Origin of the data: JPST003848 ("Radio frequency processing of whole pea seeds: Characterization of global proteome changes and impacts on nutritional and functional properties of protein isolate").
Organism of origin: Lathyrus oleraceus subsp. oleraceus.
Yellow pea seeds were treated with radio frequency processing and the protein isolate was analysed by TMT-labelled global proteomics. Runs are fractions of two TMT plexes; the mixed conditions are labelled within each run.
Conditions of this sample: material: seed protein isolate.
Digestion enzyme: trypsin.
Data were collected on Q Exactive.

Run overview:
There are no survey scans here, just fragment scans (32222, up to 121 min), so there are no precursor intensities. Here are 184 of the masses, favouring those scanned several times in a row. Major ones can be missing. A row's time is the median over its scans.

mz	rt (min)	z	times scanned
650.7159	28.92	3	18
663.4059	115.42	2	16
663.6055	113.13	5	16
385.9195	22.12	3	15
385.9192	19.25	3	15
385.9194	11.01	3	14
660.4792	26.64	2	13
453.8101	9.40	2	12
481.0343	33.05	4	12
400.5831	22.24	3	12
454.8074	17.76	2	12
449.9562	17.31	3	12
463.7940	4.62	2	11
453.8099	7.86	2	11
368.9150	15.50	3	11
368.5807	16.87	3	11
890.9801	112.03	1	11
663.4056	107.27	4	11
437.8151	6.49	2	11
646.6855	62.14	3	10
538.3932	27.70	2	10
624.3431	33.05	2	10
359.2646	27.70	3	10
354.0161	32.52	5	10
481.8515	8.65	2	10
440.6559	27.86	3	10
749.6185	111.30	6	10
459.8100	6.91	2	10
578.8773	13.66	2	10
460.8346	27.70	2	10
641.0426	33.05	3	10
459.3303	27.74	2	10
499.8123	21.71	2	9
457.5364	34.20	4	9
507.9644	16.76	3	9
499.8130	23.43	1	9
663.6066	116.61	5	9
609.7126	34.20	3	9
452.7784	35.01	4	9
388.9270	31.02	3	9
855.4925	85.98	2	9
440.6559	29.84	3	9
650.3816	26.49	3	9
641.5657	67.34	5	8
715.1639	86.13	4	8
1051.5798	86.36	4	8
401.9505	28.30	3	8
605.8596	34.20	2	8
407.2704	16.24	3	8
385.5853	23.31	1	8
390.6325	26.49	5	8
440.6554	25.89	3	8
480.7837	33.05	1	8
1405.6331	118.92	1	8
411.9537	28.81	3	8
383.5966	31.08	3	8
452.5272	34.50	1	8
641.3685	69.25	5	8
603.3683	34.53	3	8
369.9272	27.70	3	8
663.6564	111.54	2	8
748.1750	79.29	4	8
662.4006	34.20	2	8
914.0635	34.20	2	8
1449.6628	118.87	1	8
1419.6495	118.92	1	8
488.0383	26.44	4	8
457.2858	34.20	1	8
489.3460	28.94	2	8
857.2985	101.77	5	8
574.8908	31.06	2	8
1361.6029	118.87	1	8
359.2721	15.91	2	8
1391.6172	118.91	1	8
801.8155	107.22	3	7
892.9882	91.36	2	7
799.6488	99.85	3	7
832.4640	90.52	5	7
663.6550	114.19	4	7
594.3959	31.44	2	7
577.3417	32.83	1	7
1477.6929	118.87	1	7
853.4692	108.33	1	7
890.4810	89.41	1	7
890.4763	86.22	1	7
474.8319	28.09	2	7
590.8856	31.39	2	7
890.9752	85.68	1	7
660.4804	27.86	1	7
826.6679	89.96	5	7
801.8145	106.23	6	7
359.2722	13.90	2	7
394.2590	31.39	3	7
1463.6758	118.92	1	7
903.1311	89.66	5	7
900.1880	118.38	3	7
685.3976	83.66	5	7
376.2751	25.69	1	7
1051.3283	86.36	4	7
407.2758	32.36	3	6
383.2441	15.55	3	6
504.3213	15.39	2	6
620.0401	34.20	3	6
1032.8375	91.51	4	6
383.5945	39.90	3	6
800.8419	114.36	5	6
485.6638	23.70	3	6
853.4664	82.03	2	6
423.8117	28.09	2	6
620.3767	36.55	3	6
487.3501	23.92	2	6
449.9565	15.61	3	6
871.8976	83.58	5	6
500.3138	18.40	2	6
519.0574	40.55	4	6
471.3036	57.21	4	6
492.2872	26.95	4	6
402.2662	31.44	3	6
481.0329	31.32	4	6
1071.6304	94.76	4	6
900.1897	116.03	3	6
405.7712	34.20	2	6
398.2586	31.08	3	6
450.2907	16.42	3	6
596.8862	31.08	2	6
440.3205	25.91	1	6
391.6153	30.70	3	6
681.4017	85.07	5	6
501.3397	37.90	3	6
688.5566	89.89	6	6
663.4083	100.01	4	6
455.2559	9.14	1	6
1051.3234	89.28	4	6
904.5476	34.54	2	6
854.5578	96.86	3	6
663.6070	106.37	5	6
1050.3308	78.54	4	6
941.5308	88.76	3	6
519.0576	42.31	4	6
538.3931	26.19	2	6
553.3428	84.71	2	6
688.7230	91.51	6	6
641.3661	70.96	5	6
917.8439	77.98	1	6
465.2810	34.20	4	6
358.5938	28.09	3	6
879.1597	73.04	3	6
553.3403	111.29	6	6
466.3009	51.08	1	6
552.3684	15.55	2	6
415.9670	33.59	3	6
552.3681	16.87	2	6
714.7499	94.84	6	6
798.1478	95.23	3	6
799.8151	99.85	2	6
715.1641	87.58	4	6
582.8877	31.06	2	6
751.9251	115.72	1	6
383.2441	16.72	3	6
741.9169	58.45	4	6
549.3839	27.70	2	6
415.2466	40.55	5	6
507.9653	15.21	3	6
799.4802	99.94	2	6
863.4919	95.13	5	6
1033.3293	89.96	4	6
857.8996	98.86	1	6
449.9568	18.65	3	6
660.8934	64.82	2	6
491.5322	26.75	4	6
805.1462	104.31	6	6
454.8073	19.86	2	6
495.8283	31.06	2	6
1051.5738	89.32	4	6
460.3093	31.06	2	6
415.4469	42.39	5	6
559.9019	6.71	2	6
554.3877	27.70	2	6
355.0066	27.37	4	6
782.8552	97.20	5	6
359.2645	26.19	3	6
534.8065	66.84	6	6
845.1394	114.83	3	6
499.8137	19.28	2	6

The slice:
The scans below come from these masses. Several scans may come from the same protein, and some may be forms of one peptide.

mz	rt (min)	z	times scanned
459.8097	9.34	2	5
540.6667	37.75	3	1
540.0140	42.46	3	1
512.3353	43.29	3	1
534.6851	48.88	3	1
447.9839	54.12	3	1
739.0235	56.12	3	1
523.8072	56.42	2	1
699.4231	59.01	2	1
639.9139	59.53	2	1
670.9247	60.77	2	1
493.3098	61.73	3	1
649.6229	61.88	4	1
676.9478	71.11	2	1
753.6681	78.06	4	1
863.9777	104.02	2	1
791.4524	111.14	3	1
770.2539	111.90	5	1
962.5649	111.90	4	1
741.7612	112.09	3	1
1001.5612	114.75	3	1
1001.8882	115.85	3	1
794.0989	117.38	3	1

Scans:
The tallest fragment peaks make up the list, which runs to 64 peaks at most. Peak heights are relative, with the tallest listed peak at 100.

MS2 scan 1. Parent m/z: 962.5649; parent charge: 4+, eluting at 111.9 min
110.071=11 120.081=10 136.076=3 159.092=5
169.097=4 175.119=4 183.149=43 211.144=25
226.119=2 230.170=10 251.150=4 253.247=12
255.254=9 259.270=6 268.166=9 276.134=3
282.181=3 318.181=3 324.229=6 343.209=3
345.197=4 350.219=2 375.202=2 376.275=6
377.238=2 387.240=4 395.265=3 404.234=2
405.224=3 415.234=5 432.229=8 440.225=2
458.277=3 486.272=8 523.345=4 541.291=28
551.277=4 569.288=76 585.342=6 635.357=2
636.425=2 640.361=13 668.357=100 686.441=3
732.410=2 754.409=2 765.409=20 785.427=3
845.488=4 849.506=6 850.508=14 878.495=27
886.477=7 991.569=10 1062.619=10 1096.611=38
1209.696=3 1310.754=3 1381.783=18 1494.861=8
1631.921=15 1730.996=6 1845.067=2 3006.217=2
Identified fragments: {"b4": 668.36, "b3": 569.29, "internal-PI-CO": 183.15, "y11": 1096.61, "a3": 541.29, "b6": 878.50, "internal-PI": 211.14, "b5": 765.41, "y14": 1381.78, "y16": 1631.92, "a4": 640.36, "immonium H": 110.07, "tag ion": 230.17, "b7": 991.57, "b8": 1062.62, "immonium F": 120.08, "internal-PIG": 268.17, "y15": 1494.86, "internal-PIGFA": 486.27, "b2": 432.23, "y9": 886.48, "internal-PIL": 324.23, "internal-PIGFAV": 585.34, "y17": 1731.00, "internal-PIGF": 415.23, "b1": 345.20, "b3-H2O": 551.28, "internal-HL": 251.15, "y1": 175.12, "internal-AP": 169.10, "internal-PILA": 395.27, "internal-IGF": 318.18, "y13": 1310.75, "y3": 343.21, "internal-GFA": 276.13, "y12": 1209.70, "internal-LAP": 282.18, "y8": 785.43, "y4-NH3": 440.23, "a2": 404.23, "internal-LVH": 350.22, "internal-GFAV": 375.20}
ID: (+229.16)-DSHVPILAPLPIGFAVFLVHLATIPITGTGINPAR
Confidence: 99%
From: Probable aquaporin PIP-type 7a (TRG-31, P25794)

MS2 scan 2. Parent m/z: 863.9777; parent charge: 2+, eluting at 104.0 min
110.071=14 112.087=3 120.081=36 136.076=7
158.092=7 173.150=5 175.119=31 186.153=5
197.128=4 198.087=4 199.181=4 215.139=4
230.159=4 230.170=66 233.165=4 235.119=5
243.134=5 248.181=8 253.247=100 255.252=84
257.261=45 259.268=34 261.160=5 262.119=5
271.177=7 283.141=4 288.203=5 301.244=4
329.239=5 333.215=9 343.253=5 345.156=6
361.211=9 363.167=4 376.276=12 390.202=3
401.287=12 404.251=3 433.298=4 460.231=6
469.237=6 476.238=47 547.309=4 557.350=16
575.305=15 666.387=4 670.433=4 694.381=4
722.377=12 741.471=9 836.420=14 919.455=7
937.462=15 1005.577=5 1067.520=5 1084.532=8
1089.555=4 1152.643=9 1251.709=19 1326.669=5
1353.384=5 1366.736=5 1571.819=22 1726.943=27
Identified fragments: {"tag ion": 230.17, "b2": 476.24, "immonium F": 120.08, "y1": 175.12, "parent": 1726.94, "y10": 1251.71, "b3": 575.31, "b6": 937.46, "b5": 836.42, "b4": 722.38, "y3": 401.29, "y9": 1152.64, "a1": 333.22, "b1": 361.21, "b7": 1084.53, "y1-NH3": 158.09, "y2-NH3": 271.18, "b6-H2O": 919.46, "internal-FNT-H2O": 345.16, "y2": 288.20, "y8": 1005.58, "y11": 1366.74, "b9": 1326.67, "internal-FNT": 363.17, "a4": 694.38, "a3": 547.31, "internal-FIE": 390.20, "immonium R-NH3": 112.09}
ID: (+229.16)-MDVFNTFIELLR
Confidence: 99%
From: Cullin-associated NEDD8-dissociated protein 1 (KIW84_040019, A0A9D4X8W1)

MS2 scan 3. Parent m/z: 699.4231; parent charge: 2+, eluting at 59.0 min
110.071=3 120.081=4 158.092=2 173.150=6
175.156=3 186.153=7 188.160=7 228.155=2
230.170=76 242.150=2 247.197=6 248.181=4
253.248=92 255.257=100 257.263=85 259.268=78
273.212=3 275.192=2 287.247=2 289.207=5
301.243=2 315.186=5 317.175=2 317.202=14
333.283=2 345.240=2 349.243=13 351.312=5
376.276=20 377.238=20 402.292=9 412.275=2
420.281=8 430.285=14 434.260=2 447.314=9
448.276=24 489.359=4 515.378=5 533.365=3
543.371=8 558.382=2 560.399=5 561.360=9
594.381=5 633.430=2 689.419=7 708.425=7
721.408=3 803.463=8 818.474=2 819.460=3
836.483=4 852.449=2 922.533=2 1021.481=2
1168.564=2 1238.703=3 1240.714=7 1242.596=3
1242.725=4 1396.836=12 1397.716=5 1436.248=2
Identified fragments: {"tag ion": 230.17, "b2": 448.28, "b1": 377.24, "y1": 376.28, "y2-NH3": 430.29, "a1": 349.24, "parent": 1396.84, "b3": 561.36, "y2": 447.31, "b5": 803.46, "a2": 420.28, "b4": 689.42, "y4": 708.43, "y3": 594.38, "immonium F": 120.08, "y5": 836.48, "a3": 533.37, "y5-NH3": 819.46}
ID: (+229.16)-FAIQNFAK(+229.16) picked at isotope +1
Confidence: 99%
From: GrpE protein homolog (KIW84_054875, A0A9D5AJ24)

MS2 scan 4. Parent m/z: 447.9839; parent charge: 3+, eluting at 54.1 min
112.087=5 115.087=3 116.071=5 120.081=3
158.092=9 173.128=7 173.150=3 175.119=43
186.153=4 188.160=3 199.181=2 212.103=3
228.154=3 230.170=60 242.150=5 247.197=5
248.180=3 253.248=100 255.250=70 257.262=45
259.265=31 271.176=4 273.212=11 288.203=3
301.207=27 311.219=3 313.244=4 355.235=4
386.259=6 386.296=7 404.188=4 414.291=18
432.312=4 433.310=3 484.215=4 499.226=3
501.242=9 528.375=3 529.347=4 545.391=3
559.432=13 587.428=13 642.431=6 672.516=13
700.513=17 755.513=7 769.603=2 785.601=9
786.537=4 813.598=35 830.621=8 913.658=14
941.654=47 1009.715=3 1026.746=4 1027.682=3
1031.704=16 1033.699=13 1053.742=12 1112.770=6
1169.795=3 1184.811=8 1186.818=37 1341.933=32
Identified fragments: {"tag ion": 230.17, "b4": 941.65, "y1": 175.12, "b3": 813.60, "parent": 1341.93, "b2": 700.51, "a4": 913.66, "a2": 672.52, "b1": 587.43, "a1": 559.43, "a3": 785.60, "y1-NH3": 158.09, "y6": 755.51, "y5": 642.43, "immonium R-NH3": 112.09, "y4": 529.35, "internal-ILQ": 355.24, "y2-NH3": 271.18, "y2": 288.20}
ID: (+229.16)-K(+229.16)ILQLLR
Confidence: 98%
From: 60S ribosomal protein L7-4 (KIW84_013959, A0A9D5GYW1)

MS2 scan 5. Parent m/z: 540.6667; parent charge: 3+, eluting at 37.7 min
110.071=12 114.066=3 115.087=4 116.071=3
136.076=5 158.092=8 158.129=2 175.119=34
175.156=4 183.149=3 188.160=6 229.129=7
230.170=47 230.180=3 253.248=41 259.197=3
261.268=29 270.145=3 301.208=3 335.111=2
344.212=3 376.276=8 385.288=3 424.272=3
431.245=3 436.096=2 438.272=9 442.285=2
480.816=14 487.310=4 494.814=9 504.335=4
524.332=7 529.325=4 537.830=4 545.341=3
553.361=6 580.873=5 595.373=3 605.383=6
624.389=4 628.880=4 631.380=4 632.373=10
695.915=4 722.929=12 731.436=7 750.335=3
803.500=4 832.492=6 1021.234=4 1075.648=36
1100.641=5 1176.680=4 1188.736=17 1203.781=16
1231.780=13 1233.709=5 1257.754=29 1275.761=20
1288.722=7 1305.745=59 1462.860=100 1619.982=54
Identified fragments: {"parent": 1619.98, "tag ion": 230.17, "b7": 1075.65, "y1": 175.12, "b9-H2O": 1257.75, "b9": 1275.76, "b8": 1188.74, "y6": 632.37, "b6(2+)": 494.81, "b5(2+)": 438.27, "y1-NH3": 158.09, "y2-NH3": 229.13, "y8": 832.49, "b7-H2O(2+)": 529.33, "y9(2+)": 595.37, "a1": 259.20, "b2": 344.21, "b3": 431.25, "y5": 545.34}
ID: (+229.16)-GGSK(+229.16)SISISVAR
Confidence: 99%
From: Keratin, type II cytoskeletal 1 (KRT1, P04264, Homo sapiens) (or a close relative), a common contaminant

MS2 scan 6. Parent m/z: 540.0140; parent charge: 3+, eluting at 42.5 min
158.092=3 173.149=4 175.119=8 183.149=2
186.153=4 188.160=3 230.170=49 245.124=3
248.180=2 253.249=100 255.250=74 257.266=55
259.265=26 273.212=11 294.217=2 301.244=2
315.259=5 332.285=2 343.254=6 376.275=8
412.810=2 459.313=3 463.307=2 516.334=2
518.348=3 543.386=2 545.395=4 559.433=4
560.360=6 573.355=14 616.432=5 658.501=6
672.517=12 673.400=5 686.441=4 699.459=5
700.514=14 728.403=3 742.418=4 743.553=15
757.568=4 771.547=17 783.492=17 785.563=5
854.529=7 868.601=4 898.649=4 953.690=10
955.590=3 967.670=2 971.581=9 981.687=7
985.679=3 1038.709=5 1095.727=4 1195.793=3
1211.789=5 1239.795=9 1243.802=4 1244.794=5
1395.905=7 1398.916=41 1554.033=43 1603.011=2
Identified fragments: {"tag ion": 230.17, "y6-CH4SO": 783.49, "b3": 771.55, "a3": 743.55, "y4-CH4SO": 573.36, "b2": 700.51, "a2": 672.52, "a5": 953.69, "y1": 376.28, "y7-CH4SO": 854.53, "b5": 981.69, "b1": 343.25, "a1": 315.26, "b6": 1038.71, "y8-CH4SO": 1211.79, "b4": 868.60, "b7": 1095.73, "y5-CH4SO": 686.44, "y2-CH4SO": 459.31, "y3-CH4SO": 516.33}
ID: (+229.16)-LK(+229.16)APLGGM(+15.99)K(+229.16)
Confidence: 90%
From: 60S ribosomal protein L7-4 (KIW84_013959, A0A9D5GYW1)
Likely interfering peptide: (+229.16)-K(+229.16)VVISAPSK(+229.16), charge 3, m/z 539.36; its peaks: y2 463.31, y3 560.36, b3 785.56, b4 898.65, b5 985.68

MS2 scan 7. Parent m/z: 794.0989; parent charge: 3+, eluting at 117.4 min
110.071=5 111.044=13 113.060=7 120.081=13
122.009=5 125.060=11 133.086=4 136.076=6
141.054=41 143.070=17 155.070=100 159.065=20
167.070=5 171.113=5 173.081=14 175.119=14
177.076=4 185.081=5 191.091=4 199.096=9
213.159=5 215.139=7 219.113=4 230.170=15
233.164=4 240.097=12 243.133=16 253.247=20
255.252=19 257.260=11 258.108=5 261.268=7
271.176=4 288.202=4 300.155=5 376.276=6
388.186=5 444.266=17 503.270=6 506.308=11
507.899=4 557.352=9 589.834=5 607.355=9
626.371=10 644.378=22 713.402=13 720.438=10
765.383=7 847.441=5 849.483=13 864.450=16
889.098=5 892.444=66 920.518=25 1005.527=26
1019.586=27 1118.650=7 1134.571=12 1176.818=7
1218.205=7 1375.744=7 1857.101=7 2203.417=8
Identified fragments: {"b6": 892.44, "y9": 1019.59, "b7": 1005.53, "y8": 920.52, "b4": 644.38, "b2": 444.27, "a6": 864.45, "tag ion": 230.17, "y1": 175.12, "y7": 849.48, "immonium F": 120.08, "b8": 1134.57, "y4": 506.31, "y6": 720.44, "b4-H2O": 626.37, "b3": 557.35, "y5": 607.36, "y10": 1118.65, "y12": 1375.74, "internal-VAE": 300.16, "y2-NH3": 271.18, "y2": 288.20}
ID: [+229.1629]-VDLSC[+45.9877]VLEQVVAELTAFLR
Confidence: 90%
From: Cullin-associated NEDD8-dissociated protein 1 (KIW84_040019, A0A9D4X8W1)

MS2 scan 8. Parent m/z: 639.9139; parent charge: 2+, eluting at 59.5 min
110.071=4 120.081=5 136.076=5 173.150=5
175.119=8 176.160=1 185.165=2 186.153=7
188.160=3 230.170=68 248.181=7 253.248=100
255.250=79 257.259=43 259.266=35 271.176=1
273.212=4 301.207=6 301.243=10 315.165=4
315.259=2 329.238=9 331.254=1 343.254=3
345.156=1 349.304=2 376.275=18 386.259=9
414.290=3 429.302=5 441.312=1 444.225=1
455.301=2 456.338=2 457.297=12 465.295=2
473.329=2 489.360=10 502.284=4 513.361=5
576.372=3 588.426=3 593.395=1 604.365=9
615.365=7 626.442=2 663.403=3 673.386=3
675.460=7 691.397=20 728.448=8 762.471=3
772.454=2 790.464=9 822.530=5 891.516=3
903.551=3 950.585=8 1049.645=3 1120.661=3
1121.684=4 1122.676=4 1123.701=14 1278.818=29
Identified fragments: {"tag ion": 230.17, "parent": 1278.82, "b5": 691.40, "y1": 376.28, "b3": 457.30, "y2": 489.36, "a1": 301.24, "b2": 386.26, "b6": 790.46, "b4": 604.37, "b1": 329.24, "y7": 950.59, "y4": 675.46, "immonium F": 120.08, "y5": 822.53, "a3": 429.30, "b5-H2O": 673.39, "y3": 588.43, "a4": 576.37, "a6": 762.47, "b7": 903.55, "a5": 663.40, "b6-H2O": 772.45}
ID: (+229.16)-VGAFSVLK(+229.16)
Confidence: 99%
From: Cullin-associated NEDD8-dissociated protein 1 (KIW84_040019, A0A9D4X8W1)

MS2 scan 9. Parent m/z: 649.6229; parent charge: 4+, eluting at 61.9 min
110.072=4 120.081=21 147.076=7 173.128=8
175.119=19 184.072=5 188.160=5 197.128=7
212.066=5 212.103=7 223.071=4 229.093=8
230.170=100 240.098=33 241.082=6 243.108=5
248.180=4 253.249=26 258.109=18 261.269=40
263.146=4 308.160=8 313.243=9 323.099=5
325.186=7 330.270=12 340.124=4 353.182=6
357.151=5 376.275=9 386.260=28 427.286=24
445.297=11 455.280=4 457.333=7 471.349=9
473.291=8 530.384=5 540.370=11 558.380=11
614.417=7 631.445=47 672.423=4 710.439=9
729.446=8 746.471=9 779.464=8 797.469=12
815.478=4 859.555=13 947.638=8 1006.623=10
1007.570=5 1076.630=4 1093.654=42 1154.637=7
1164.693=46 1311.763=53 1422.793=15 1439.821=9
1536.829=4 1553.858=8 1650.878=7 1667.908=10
Identified fragments: {"tag ion": 230.17, "y9": 1311.76, "y3": 631.45, "y8": 1164.69, "y7": 1093.65, "b2-H2O": 240.10, "internal-K(+229.16)S-H2O": 427.29, "immonium F": 120.08, "y1": 175.12, "b2": 258.11, "y10-NH3": 1422.79, "y5": 859.56, "b5-H2O": 797.47, "internal-IK(+229.16)S-H2O": 540.37, "internal-K(+229.16)S": 445.30, "internal-IK(+229.16)S": 558.38, "y12": 1667.91, "y6": 1006.62, "y4": 746.47, "internal-IK(+229.16)": 471.35, "y10": 1439.82, "b4-H2O": 710.44, "internal-DK(+229.16)": 473.29, "y11": 1553.86, "internal-NN": 229.09, "y4-NH3": 729.45, "y3-NH3": 614.42, "internal-K(+229.16)V": 457.33, "y12-NH3": 1650.88, "b2-NH3": 241.08, "b3-H2O": 353.18, "internal-NQ": 243.11, "internal-NNQ": 357.15, "y11-NH3": 1536.83, "b5": 815.48, "y7-NH3": 1076.63, "internal-K(+229.16)SLN": 672.42}
ID: EQIK(+229.16)SLNNQFASFIDK(+229.16)VR
Confidence: 99%
From: Keratin, type II cytoskeletal 1 (KRT1, P04264, Homo sapiens) (or a close relative), a common contaminant

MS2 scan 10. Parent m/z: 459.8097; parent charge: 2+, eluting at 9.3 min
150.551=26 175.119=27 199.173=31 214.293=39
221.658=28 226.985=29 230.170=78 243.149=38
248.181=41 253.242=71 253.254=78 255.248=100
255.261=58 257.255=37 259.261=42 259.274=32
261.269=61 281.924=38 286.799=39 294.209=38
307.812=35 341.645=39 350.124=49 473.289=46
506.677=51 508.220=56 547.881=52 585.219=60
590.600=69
Identified fragments: none
ID: no peptide assigned

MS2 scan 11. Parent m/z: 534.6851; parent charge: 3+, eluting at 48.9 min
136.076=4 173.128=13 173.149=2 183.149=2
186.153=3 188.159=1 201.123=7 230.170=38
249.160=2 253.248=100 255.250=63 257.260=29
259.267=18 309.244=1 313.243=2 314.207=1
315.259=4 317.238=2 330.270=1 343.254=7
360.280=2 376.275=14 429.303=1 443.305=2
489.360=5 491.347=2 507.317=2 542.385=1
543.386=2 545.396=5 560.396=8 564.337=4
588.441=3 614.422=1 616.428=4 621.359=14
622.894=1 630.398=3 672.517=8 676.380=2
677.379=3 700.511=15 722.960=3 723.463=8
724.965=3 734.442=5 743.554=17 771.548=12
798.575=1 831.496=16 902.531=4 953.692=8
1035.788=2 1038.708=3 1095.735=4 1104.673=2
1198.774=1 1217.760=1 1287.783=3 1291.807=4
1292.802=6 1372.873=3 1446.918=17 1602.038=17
Against scan 6, the neutral mass is about 15.99 Da lighter. The peaks in common include scan 6's b1, b2, b3, b6, b7 and y1.
Identified fragments: {"tag ion": 230.17, "parent": 1602.04, "a3": 743.55, "y6": 831.50, "b2": 700.51, "y4": 621.36, "y1": 376.28, "b3": 771.55, "a2": 672.52, "b1": 343.25, "y5": 734.44, "y3": 564.34, "a1": 315.26, "y7": 902.53, "b7": 1095.74, "b6": 1038.71, "y8(2+)": 630.40, "y2": 507.32, "b5(2+)": 491.35}
ID: (+229.16)-LK(+229.16)APLGGMK(+229.16)
Confidence: 99%
From: 60S ribosomal protein L7-4 (KIW84_013959, A0A9D5GYW1)

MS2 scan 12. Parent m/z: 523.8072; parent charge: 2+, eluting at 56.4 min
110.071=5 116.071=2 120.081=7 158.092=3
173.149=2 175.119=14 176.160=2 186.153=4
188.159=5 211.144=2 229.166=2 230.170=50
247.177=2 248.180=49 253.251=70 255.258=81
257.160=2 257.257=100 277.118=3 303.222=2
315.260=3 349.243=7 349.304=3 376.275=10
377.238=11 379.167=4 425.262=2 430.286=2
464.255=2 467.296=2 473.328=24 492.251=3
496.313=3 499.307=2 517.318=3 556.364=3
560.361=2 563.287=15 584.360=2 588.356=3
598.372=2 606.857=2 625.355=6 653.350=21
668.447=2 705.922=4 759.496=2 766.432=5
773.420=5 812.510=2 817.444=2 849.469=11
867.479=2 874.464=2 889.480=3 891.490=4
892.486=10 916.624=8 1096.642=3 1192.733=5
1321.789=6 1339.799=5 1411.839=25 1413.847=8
Identified fragments: {"tag ion": 230.17, "b3": 563.29, "y1": 175.12, "b5": 773.42, "b1": 379.17, "y1-NH3": 158.09, "b2": 492.25, "y2-NH3": 257.16, "y6": 668.45, "a2": 464.26, "y4-NH3": 467.30}
ID: [+229.1629]-C[+45.9877]LAPLVR
Confidence: 90%
From: Cullin-associated NEDD8-dissociated protein 1 (KIW84_040019, A0A9D4X8W1)

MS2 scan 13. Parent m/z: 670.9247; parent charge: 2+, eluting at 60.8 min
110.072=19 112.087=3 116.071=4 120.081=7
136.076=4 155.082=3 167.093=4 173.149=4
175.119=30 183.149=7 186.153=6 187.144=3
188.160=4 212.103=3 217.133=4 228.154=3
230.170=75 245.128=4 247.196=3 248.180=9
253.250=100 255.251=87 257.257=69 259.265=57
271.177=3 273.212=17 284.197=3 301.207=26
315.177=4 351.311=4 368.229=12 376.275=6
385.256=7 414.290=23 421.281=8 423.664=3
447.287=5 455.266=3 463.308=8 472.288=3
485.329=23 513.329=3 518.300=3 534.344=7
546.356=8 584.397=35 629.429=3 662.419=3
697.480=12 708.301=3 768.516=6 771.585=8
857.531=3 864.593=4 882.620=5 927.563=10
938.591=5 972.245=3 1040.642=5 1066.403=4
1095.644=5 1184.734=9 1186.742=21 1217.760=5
Identified fragments: {"tag ion": 230.17, "b4": 584.40, "y1": 175.12, "b1": 301.21, "b3": 485.33, "b2": 414.29, "a1": 273.21, "y3-NH3": 368.23, "b5": 697.48, "y9": 927.56, "y3": 385.26, "b6": 768.52, "y10": 1040.64, "b8-H2O": 938.59, "internal-LAV": 284.20, "y4-NH3": 455.27, "immonium R-NH3": 112.09, "y4": 472.29, "parent-NH3(2+)": 662.42, "y2-NH3": 271.18}
ID: (+229.16)-ALAVIATSPLR
Confidence: 99%
From: Cullin-associated NEDD8-dissociated protein 1 (KIW84_040019, A0A9D4X8W1)

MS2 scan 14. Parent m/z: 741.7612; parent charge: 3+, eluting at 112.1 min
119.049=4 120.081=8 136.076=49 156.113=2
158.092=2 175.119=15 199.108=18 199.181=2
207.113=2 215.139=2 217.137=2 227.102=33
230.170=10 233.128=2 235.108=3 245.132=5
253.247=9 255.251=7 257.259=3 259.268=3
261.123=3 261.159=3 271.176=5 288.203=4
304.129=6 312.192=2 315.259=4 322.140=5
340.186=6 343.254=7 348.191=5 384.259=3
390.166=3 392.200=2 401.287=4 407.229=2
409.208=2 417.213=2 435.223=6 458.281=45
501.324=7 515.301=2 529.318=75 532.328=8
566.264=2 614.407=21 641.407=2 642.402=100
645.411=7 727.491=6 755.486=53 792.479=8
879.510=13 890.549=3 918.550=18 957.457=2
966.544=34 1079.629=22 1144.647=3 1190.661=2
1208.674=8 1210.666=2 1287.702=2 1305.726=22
Identified fragments: {"b4": 642.40, "b3": 529.32, "b5": 755.49, "immonium Y": 136.08, "b2": 458.28, "y8": 966.54, "internal-PE": 227.10, "y11": 1305.73, "y9": 1079.63, "a4": 614.41, "internal-PE-CO": 199.11, "b6": 918.55, "y1": 175.12, "y7": 879.51, "tag ion": 230.17, "y10": 1208.67, "immonium F": 120.08, "y6": 792.48, "y4": 532.33, "a3": 501.32, "y5": 645.41, "b1": 343.25, "a5": 727.49, "internal-SSF-H2O": 304.13, "internal-PEI": 340.19, "internal-ISSF": 435.22, "internal-LM": 245.13, "y2-NH3": 271.18, "internal-SFL": 348.19, "internal-SSF": 322.14, "y3": 401.29, "a1": 315.26, "y2": 288.20, "internal-SF": 235.11, "a6": 890.55, "internal-YPE": 390.17, "y3-NH3": 384.26, "b8": 1144.65, "internal-YP": 261.12, "internal-FL": 261.16, "internal-YP-CO": 233.13, "y11-H2O": 1287.70, "internal-LM-CO": 217.14, "y1-NH3": 158.09, "y10-H2O": 1190.66, "internal-SF-CO": 207.11, "internal-FLM": 392.20, "y4-NH3": 515.30}
ID: (+229.16)-IDAIIYPEISSFLMLIR
Confidence: 99%
From: Cullin-associated NEDD8-dissociated protein 1 (KIW84_040019, A0A9D4X8W1)

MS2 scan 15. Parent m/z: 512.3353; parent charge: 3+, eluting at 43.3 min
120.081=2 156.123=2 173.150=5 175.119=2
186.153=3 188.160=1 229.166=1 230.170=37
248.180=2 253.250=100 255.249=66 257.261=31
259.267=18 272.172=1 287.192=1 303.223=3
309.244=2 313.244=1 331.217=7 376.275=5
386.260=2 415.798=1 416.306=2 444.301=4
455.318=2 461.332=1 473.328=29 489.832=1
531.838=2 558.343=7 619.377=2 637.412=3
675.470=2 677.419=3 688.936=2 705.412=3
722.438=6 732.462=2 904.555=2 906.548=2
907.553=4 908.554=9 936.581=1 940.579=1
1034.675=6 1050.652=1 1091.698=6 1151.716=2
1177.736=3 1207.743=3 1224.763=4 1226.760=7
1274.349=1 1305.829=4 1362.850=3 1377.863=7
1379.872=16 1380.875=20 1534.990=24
Identified fragments: {"tag ion": 230.17, "y2": 473.33, "parent": 1534.99, "b1": 331.22, "b3": 558.34, "y5": 1091.70, "y1": 376.28, "b2": 444.30, "a4": 677.42, "a1": 303.22, "b4": 705.41, "a2": 416.31, "immonium F": 120.08, "b5(2+)": 531.84, "y2-H2O": 455.32, "y3(2+)": 415.80}
ID: (+229.16)-TINFK(+229.16)PK(+229.16)
Confidence: 90%
From: Cullin-associated NEDD8-dissociated protein 1 (KIW84_040019, A0A9D4X8W1)

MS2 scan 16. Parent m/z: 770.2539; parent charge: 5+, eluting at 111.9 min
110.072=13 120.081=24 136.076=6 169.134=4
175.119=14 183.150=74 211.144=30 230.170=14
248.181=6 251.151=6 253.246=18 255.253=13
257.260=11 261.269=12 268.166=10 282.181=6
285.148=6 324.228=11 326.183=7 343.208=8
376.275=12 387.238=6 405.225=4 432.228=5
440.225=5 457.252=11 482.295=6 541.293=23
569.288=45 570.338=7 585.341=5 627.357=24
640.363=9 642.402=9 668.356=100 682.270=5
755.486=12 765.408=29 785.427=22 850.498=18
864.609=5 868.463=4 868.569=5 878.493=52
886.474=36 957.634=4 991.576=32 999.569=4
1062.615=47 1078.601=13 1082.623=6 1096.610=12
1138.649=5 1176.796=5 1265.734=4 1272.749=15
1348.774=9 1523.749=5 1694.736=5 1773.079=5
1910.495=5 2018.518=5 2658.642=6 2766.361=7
Same neutral mass as scan 1, at another charge and at about the same time. The peaks in common include that scan's b6, b7, b8, y1, y3, y8, y9 and y11.
Identified fragments: {"b4": 668.36, "internal-PI-CO": 183.15, "b6": 878.49, "b8": 1062.62, "b3": 569.29, "y9": 886.47, "b7": 991.58, "internal-PI": 211.14, "b5": 765.41, "y6": 627.36, "immonium F": 120.08, "a3": 541.29, "y8": 785.43, "a6": 850.50, "b10": 1272.75, "tag ion": 230.17, "y1": 175.12, "immonium H": 110.07, "y11-H2O": 1078.60, "y11": 1096.61, "internal-PIL": 324.23, "y4": 457.25, "internal-PIG": 268.17, "a4": 640.36, "y3": 343.21, "y5": 570.34, "y3-NH3": 326.18, "internal-LAP": 282.18, "b3(2+)": 285.15, "internal-HL": 251.15, "b2": 432.23, "internal-PIGFAV": 585.34, "y4-NH3": 440.23, "y9-H2O": 868.46}
ID: (+229.16)-DSHVPILAPLPIGFAVFLVHLATIPITGTGINPAR
Confidence: 99%
From: Probable aquaporin PIP-type 7a (TRG-31, P25794)

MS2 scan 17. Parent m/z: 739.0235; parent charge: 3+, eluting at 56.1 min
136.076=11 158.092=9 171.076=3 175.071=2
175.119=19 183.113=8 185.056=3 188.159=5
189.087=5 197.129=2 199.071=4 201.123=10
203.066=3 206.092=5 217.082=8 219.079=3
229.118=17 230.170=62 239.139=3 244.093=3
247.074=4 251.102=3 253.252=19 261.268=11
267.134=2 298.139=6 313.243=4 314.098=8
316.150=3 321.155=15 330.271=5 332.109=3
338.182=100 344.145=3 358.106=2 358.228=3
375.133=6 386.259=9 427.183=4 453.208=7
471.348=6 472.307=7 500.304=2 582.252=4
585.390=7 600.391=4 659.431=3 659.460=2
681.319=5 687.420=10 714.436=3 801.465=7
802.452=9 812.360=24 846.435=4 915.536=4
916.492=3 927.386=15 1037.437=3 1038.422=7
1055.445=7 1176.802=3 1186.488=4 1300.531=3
Identified fragments: {"y2": 338.18, "tag ion": 230.17, "y6": 812.36, "y1": 175.12, "b2": 229.12, "y7": 927.39, "y2-NH3": 321.16, "immonium Y": 136.08, "a2": 201.12, "internal-SELK(+229.16)": 687.42, "y1-NH3": 158.09, "internal-SE": 217.08, "internal-DSE-H2O": 314.10, "y8-NH3": 1038.42, "internal-K(+229.16)N": 472.31, "internal-LK(+229.16)N": 585.39, "y8": 1055.45, "y3": 453.21, "internal-MQD": 375.13, "b3-H2O": 298.14, "internal-LK(+229.16)": 471.35, "y5": 681.32, "internal-SE-CO": 189.09, "internal-DM": 247.07, "y4": 582.25, "internal-SE-H2O": 199.07, "b4-H2O": 427.18, "b6": 915.54, "internal-ELK(+229.16)": 600.39, "y9": 1186.49, "internal-VED": 344.15, "y8-H2O": 1037.44, "internal-DS": 203.07, "y10": 1300.53, "b3": 316.15, "internal-QD": 244.09, "internal-DM-CO": 219.08, "internal-DSE": 332.11, "internal-ELK(+229.16)N": 714.44, "internal-DS-H2O": 185.06, "internal-DS-CO": 175.07}
ID: LDSELK(+229.16)NMQDMVEDYR
Confidence: 99%
From: Keratin, type II cytoskeletal 1 (KRT1, P04264, Homo sapiens) (or a close relative), a common contaminant

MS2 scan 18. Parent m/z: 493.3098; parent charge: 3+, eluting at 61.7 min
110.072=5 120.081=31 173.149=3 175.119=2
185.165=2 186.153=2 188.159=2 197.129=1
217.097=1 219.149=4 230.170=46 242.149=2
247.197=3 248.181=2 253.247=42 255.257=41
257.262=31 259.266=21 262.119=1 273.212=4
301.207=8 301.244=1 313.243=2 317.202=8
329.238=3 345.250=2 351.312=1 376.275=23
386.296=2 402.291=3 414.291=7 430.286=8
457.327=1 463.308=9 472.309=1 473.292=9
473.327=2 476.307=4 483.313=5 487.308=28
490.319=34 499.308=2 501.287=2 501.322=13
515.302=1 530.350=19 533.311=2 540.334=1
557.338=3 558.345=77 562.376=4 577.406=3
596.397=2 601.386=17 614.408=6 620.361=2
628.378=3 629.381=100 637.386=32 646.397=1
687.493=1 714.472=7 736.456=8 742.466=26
Identified fragments: {"b5": 629.38, "b4": 558.35, "tag ion": 230.17, "y2": 490.32, "y3": 637.39, "immonium F": 120.08, "b3": 487.31, "b6": 742.47, "y1": 376.28, "a4": 530.35, "a5": 601.39, "y2-NH3": 473.29, "b2": 430.29, "b1": 317.20, "y4": 736.46, "a6": 714.47, "a2": 402.29, "y3-NH3": 620.36, "internal-LGA": 242.15, "y2-H2O": 472.31, "internal-FN": 262.12, "b4-H2O": 540.33}
ID: (+229.16)-SLGAAIVFNK(+229.16)
Confidence: 99%
From: Probable aquaporin PIP-type 7a (TRG-31, P25794)

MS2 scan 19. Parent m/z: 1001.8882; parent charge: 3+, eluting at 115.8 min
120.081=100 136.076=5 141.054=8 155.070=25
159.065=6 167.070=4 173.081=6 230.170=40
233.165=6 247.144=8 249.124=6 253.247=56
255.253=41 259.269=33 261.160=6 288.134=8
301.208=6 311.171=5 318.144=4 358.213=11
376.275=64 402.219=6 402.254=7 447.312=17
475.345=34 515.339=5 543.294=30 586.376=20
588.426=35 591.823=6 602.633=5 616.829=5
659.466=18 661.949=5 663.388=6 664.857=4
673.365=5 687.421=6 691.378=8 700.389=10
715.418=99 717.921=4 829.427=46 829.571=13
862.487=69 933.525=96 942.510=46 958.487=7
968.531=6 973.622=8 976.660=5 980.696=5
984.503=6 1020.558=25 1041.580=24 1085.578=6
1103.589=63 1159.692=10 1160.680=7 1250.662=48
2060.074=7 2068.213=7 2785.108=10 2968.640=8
Identified fragments: {"immonium F": 120.08, "y1": 376.28, "b7": 829.43, "b8": 942.51, "tag ion": 230.17, "b9": 1041.58, "y2": 447.31, "b6": 700.39, "b2": 402.22, "y7": 968.53, "y4": 663.39, "immonium Y": 136.08}
ID: (+229.16)-GDGLGAEIVGTFILVYTVFSATDAK(+229.16) picked at isotope +1
Confidence: 90%
From: Probable aquaporin PIP-type 7a (TRG-31, P25794)

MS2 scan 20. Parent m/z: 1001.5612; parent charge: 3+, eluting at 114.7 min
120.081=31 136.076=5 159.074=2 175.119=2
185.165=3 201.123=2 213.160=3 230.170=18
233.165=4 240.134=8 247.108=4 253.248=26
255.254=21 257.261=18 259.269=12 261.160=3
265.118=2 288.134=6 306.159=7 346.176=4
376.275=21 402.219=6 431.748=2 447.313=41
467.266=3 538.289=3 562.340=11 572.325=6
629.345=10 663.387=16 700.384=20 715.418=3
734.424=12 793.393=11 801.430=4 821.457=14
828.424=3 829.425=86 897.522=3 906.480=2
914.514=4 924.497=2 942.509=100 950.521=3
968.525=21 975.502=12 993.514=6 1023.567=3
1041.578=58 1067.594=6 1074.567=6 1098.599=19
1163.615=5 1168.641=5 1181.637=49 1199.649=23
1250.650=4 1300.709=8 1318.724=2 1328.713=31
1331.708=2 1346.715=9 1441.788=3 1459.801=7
Identified fragments: {"b8": 942.51, "b7": 829.43, "b9": 1041.58, "b11-H2O": 1181.64, "y2": 447.31, "immonium F": 120.08, "b12-H2O": 1328.71, "b11": 1199.65, "y1": 376.28, "y7": 968.53, "b6": 700.38, "b10": 1098.60, "tag ion": 230.17, "y4": 663.39, "y6": 821.46, "y5": 734.42, "y3": 562.34, "b5": 629.35, "b12": 1346.72, "b13": 1459.80, "b4": 572.33, "b2": 402.22, "y8": 1067.59, "y9": 1168.64, "immonium Y": 136.08, "a7": 801.43, "a8": 914.51, "internal-YT-H2O": 247.11, "internal-FI-CO": 233.17, "b13-H2O": 1441.79, "internal-IV-CO": 185.17, "internal-IV": 213.16, "b9-H2O": 1023.57, "internal-FI": 261.16, "y7-H2O": 950.52, "internal-GT": 159.07, "a12": 1318.72, "y10": 1331.71, "internal-TV": 201.12, "b8-H2O": 924.50, "internal-YT": 265.12}
ID: (+229.16)-GDGLGAEIVGTFILVYTVFSATDAK(+229.16)
Confidence: 99%
From: Probable aquaporin PIP-type 7a (TRG-31, P25794)

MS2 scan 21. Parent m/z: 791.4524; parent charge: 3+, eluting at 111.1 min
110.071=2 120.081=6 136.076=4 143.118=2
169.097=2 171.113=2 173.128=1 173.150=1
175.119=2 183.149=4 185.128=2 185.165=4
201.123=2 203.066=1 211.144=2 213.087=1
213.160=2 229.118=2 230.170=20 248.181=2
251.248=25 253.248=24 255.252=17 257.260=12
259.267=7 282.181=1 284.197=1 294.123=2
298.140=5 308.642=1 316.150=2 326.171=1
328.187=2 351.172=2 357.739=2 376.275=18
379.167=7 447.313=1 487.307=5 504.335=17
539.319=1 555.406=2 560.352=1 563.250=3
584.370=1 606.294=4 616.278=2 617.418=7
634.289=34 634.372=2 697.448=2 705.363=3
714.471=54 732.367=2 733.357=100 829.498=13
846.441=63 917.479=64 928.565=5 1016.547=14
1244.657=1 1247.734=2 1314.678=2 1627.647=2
Identified fragments: {"b5": 733.36, "b7": 917.48, "b6": 846.44, "y4": 714.47, "b4": 634.29, "tag ion": 230.17, "y1": 376.28, "y2": 504.34, "b8": 1016.55, "y5": 829.50, "y3": 617.42, "b1": 379.17, "y2-NH3": 487.31, "internal-LDS-H2O": 298.14, "y6": 928.57, "internal-PL-CO": 183.15, "a4": 606.29, "internal-VL-CO": 185.17, "a5": 705.36, "b3": 563.25, "internal-PL": 211.14, "internal-LDS": 316.15, "internal-VL": 213.16, "internal-AV": 171.11, "y4-NH3": 697.45, "internal-AV-CO": 143.12, "internal-LD": 229.12, "internal-VLD": 328.19, "internal-SL": 201.12, "internal-LA": 185.13, "b4-H2O": 616.28, "a1": 351.17, "y4(2+)": 357.74, "internal-DP": 213.09, "internal-AVL": 284.20, "internal-DS": 203.07, "internal-SL-CO": 173.13, "b10": 1244.66, "internal-DPL": 326.17, "internal-PSAVLA": 539.32}
ID: [+229.1629]-C[+45.9877]PSAVLAVLDSLVDPLQK[+229.1629]
Confidence: 90%
From: Cullin-associated NEDD8-dissociated protein 1 (KIW84_040019, A0A9D4X8W1)

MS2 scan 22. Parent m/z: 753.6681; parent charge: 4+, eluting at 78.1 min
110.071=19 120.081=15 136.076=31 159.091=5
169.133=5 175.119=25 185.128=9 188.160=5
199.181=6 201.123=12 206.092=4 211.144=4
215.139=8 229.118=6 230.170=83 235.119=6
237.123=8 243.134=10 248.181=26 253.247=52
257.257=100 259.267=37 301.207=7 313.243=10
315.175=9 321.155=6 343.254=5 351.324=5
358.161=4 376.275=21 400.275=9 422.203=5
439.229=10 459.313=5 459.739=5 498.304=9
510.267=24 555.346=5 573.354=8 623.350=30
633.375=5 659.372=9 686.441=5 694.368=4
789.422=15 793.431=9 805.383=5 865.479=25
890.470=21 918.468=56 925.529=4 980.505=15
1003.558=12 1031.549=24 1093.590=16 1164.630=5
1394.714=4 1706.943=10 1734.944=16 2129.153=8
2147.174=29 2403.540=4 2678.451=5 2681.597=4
Identified fragments: {"tag ion": 230.17, "b7": 918.47, "immonium Y": 136.08, "y5": 623.35, "b16": 2147.17, "y7": 865.48, "y1": 175.12, "b8": 1031.55, "y4": 510.27, "a7": 890.47, "b12": 1734.94, "y9": 1093.59, "b6": 789.42, "y8": 980.51, "a8": 1003.56, "a12": 1706.94, "y3": 439.23, "b4": 498.30, "internal-NTK(+229.16)": 573.35, "b16-H2O": 2129.15, "y2-NH3": 321.16, "a2": 199.18, "y10": 1164.63, "internal-NTK(+229.16)L": 686.44, "y3-NH3": 422.20, "b7(2+)": 459.74, "internal-NTK(+229.16)-H2O": 555.35, "y14(2+)": 925.53, "internal-DLE": 358.16}
ID: LLRDYQELMNTK(+229.16)LALDLEIATYR
Confidence: 99%
From: Keratin, type II cytoskeletal 1 (KRT1, P04264, Homo sapiens) (or a close relative), a common contaminant

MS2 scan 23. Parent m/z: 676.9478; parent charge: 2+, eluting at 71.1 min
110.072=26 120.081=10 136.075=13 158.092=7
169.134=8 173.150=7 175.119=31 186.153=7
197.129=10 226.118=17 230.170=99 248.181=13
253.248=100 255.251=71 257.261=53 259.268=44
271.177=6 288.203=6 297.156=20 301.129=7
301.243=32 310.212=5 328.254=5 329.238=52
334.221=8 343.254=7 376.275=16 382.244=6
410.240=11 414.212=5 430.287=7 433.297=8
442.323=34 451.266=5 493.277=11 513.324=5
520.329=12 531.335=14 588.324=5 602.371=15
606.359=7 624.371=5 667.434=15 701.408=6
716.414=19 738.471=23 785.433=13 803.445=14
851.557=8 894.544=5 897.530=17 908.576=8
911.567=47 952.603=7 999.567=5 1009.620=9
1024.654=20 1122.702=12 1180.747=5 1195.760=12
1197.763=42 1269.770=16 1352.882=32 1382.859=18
Identified fragments: {"tag ion": 230.17, "b1": 329.24, "y8": 911.57, "b2": 442.32, "a1": 301.24, "parent": 1352.88, "y1": 175.12, "b5": 738.47, "internal-PQA": 297.16, "y9": 1024.65, "b4": 667.43, "internal-LPQA": 410.24, "b6": 851.56, "y1-NH3": 158.09, "b7": 952.60, "y2": 288.20, "y2-NH3": 271.18, "y8-NH3": 894.54, "internal-PQALTL": 624.37}
ID: (+229.16)-VLPQALTLIR
Confidence: 99%
From: Cullin-associated NEDD8-dissociated protein 1 (KIW84_040019, A0A9D4X8W1)

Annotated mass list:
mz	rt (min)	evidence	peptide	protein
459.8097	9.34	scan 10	unlabelled	-
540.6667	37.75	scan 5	(+229.16)-GGSK(+229.16)SISISVAR	KRT1 of Homo sapiens (or a close relative), a contaminant
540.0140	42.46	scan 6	(+229.16)-LK(+229.16)APLGGM(+15.99)K(+229.16)	60S ribosomal protein L7-4 (A0A9D5GYW1)
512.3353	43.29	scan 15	(+229.16)-TINFK(+229.16)PK(+229.16)	Cullin-associated NEDD8-dissociated protein 1 (A0A9D4X8W1)
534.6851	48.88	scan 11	(+229.16)-LK(+229.16)APLGGMK(+229.16)	60S ribosomal protein L7-4 (A0A9D5GYW1)
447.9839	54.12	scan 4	(+229.16)-K(+229.16)ILQLLR	60S ribosomal protein L7-4 (A0A9D5GYW1)
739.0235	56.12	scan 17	LDSELK(+229.16)NMQDMVEDYR	KRT1 of Homo sapiens (or a close relative), a contaminant
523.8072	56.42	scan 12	[+229.1629]-C[+45.9877]LAPLVR	Cullin-associated NEDD8-dissociated protein 1 (A0A9D4X8W1)
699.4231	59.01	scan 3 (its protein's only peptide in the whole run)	(+229.16)-FAIQNFAK(+229.16) picked at isotope +1	GrpE protein homolog (A0A9D5AJ24) (rests on one peptide)
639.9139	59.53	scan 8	(+229.16)-VGAFSVLK(+229.16)	Cullin-associated NEDD8-dissociated protein 1 (A0A9D4X8W1)
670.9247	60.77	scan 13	(+229.16)-ALAVIATSPLR	Cullin-associated NEDD8-dissociated protein 1 (A0A9D4X8W1)
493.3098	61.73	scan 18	(+229.16)-SLGAAIVFNK(+229.16)	TRG-31
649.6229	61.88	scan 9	EQIK(+229.16)SLNNQFASFIDK(+229.16)VR	KRT1 of Homo sapiens (or a close relative), a contaminant
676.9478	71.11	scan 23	(+229.16)-VLPQALTLIR	Cullin-associated NEDD8-dissociated protein 1 (A0A9D4X8W1)
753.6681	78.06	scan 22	LLRDYQELMNTK(+229.16)LALDLEIATYR	KRT1 of Homo sapiens (or a close relative), a contaminant
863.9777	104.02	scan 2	(+229.16)-MDVFNTFIELLR	Cullin-associated NEDD8-dissociated protein 1 (A0A9D4X8W1)
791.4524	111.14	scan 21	[+229.1629]-C[+45.9877]PSAVLAVLDSLVDPLQK[+229.1629]	Cullin-associated NEDD8-dissociated protein 1 (A0A9D4X8W1)
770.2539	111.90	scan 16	(+229.16)-DSHVPILAPLPIGFAVFLVHLATIPITGTGINPAR	TRG-31
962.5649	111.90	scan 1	(+229.16)-DSHVPILAPLPIGFAVFLVHLATIPITGTGINPAR	TRG-31
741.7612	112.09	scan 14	(+229.16)-IDAIIYPEISSFLMLIR	Cullin-associated NEDD8-dissociated protein 1 (A0A9D4X8W1)
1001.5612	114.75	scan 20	(+229.16)-GDGLGAEIVGTFILVYTVFSATDAK(+229.16)	TRG-31
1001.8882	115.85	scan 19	(+229.16)-GDGLGAEIVGTFILVYTVFSATDAK(+229.16) picked at isotope +1	TRG-31
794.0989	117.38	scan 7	[+229.1629]-VDLSC[+45.9877]VLEQVVAELTAFLR	Cullin-associated NEDD8-dissociated protein 1 (A0A9D4X8W1)

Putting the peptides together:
- Scans 1, 16, 18, 19 and 20: 3 peptides of Probable aquaporin PIP-type 7a (TRG-31, P25794). These scans cover residues 179-203 and 208-252 of its 289 residues.
- Scans 2, 7, 8, 12, 13, 14, 15, 21 and 23: 9 peptides of Cullin-associated NEDD8-dissociated protein 1 (KIW84_040019, A0A9D4X8W1). These scans cover residues 69-75, 388-399, 444-451, 623-652, 729-738, 999-1015 and 1134-1158 of its 1218 residues.
- Scans 4, 6 and 11: 2 peptides of 60S ribosomal protein L7-4 (KIW84_013959, A0A9D5GYW1). These scans cover residues 103-109 and 209-217 of its 244 residues.
- Scans 5, 9, 17 and 22: 4 peptides of Keratin, type II cytoskeletal 1 (KRT1, P04264, Homo sapiens), a common contaminant. These scans cover residues 71-82, 182-199, 252-267 and 461-483 of its 644 residues.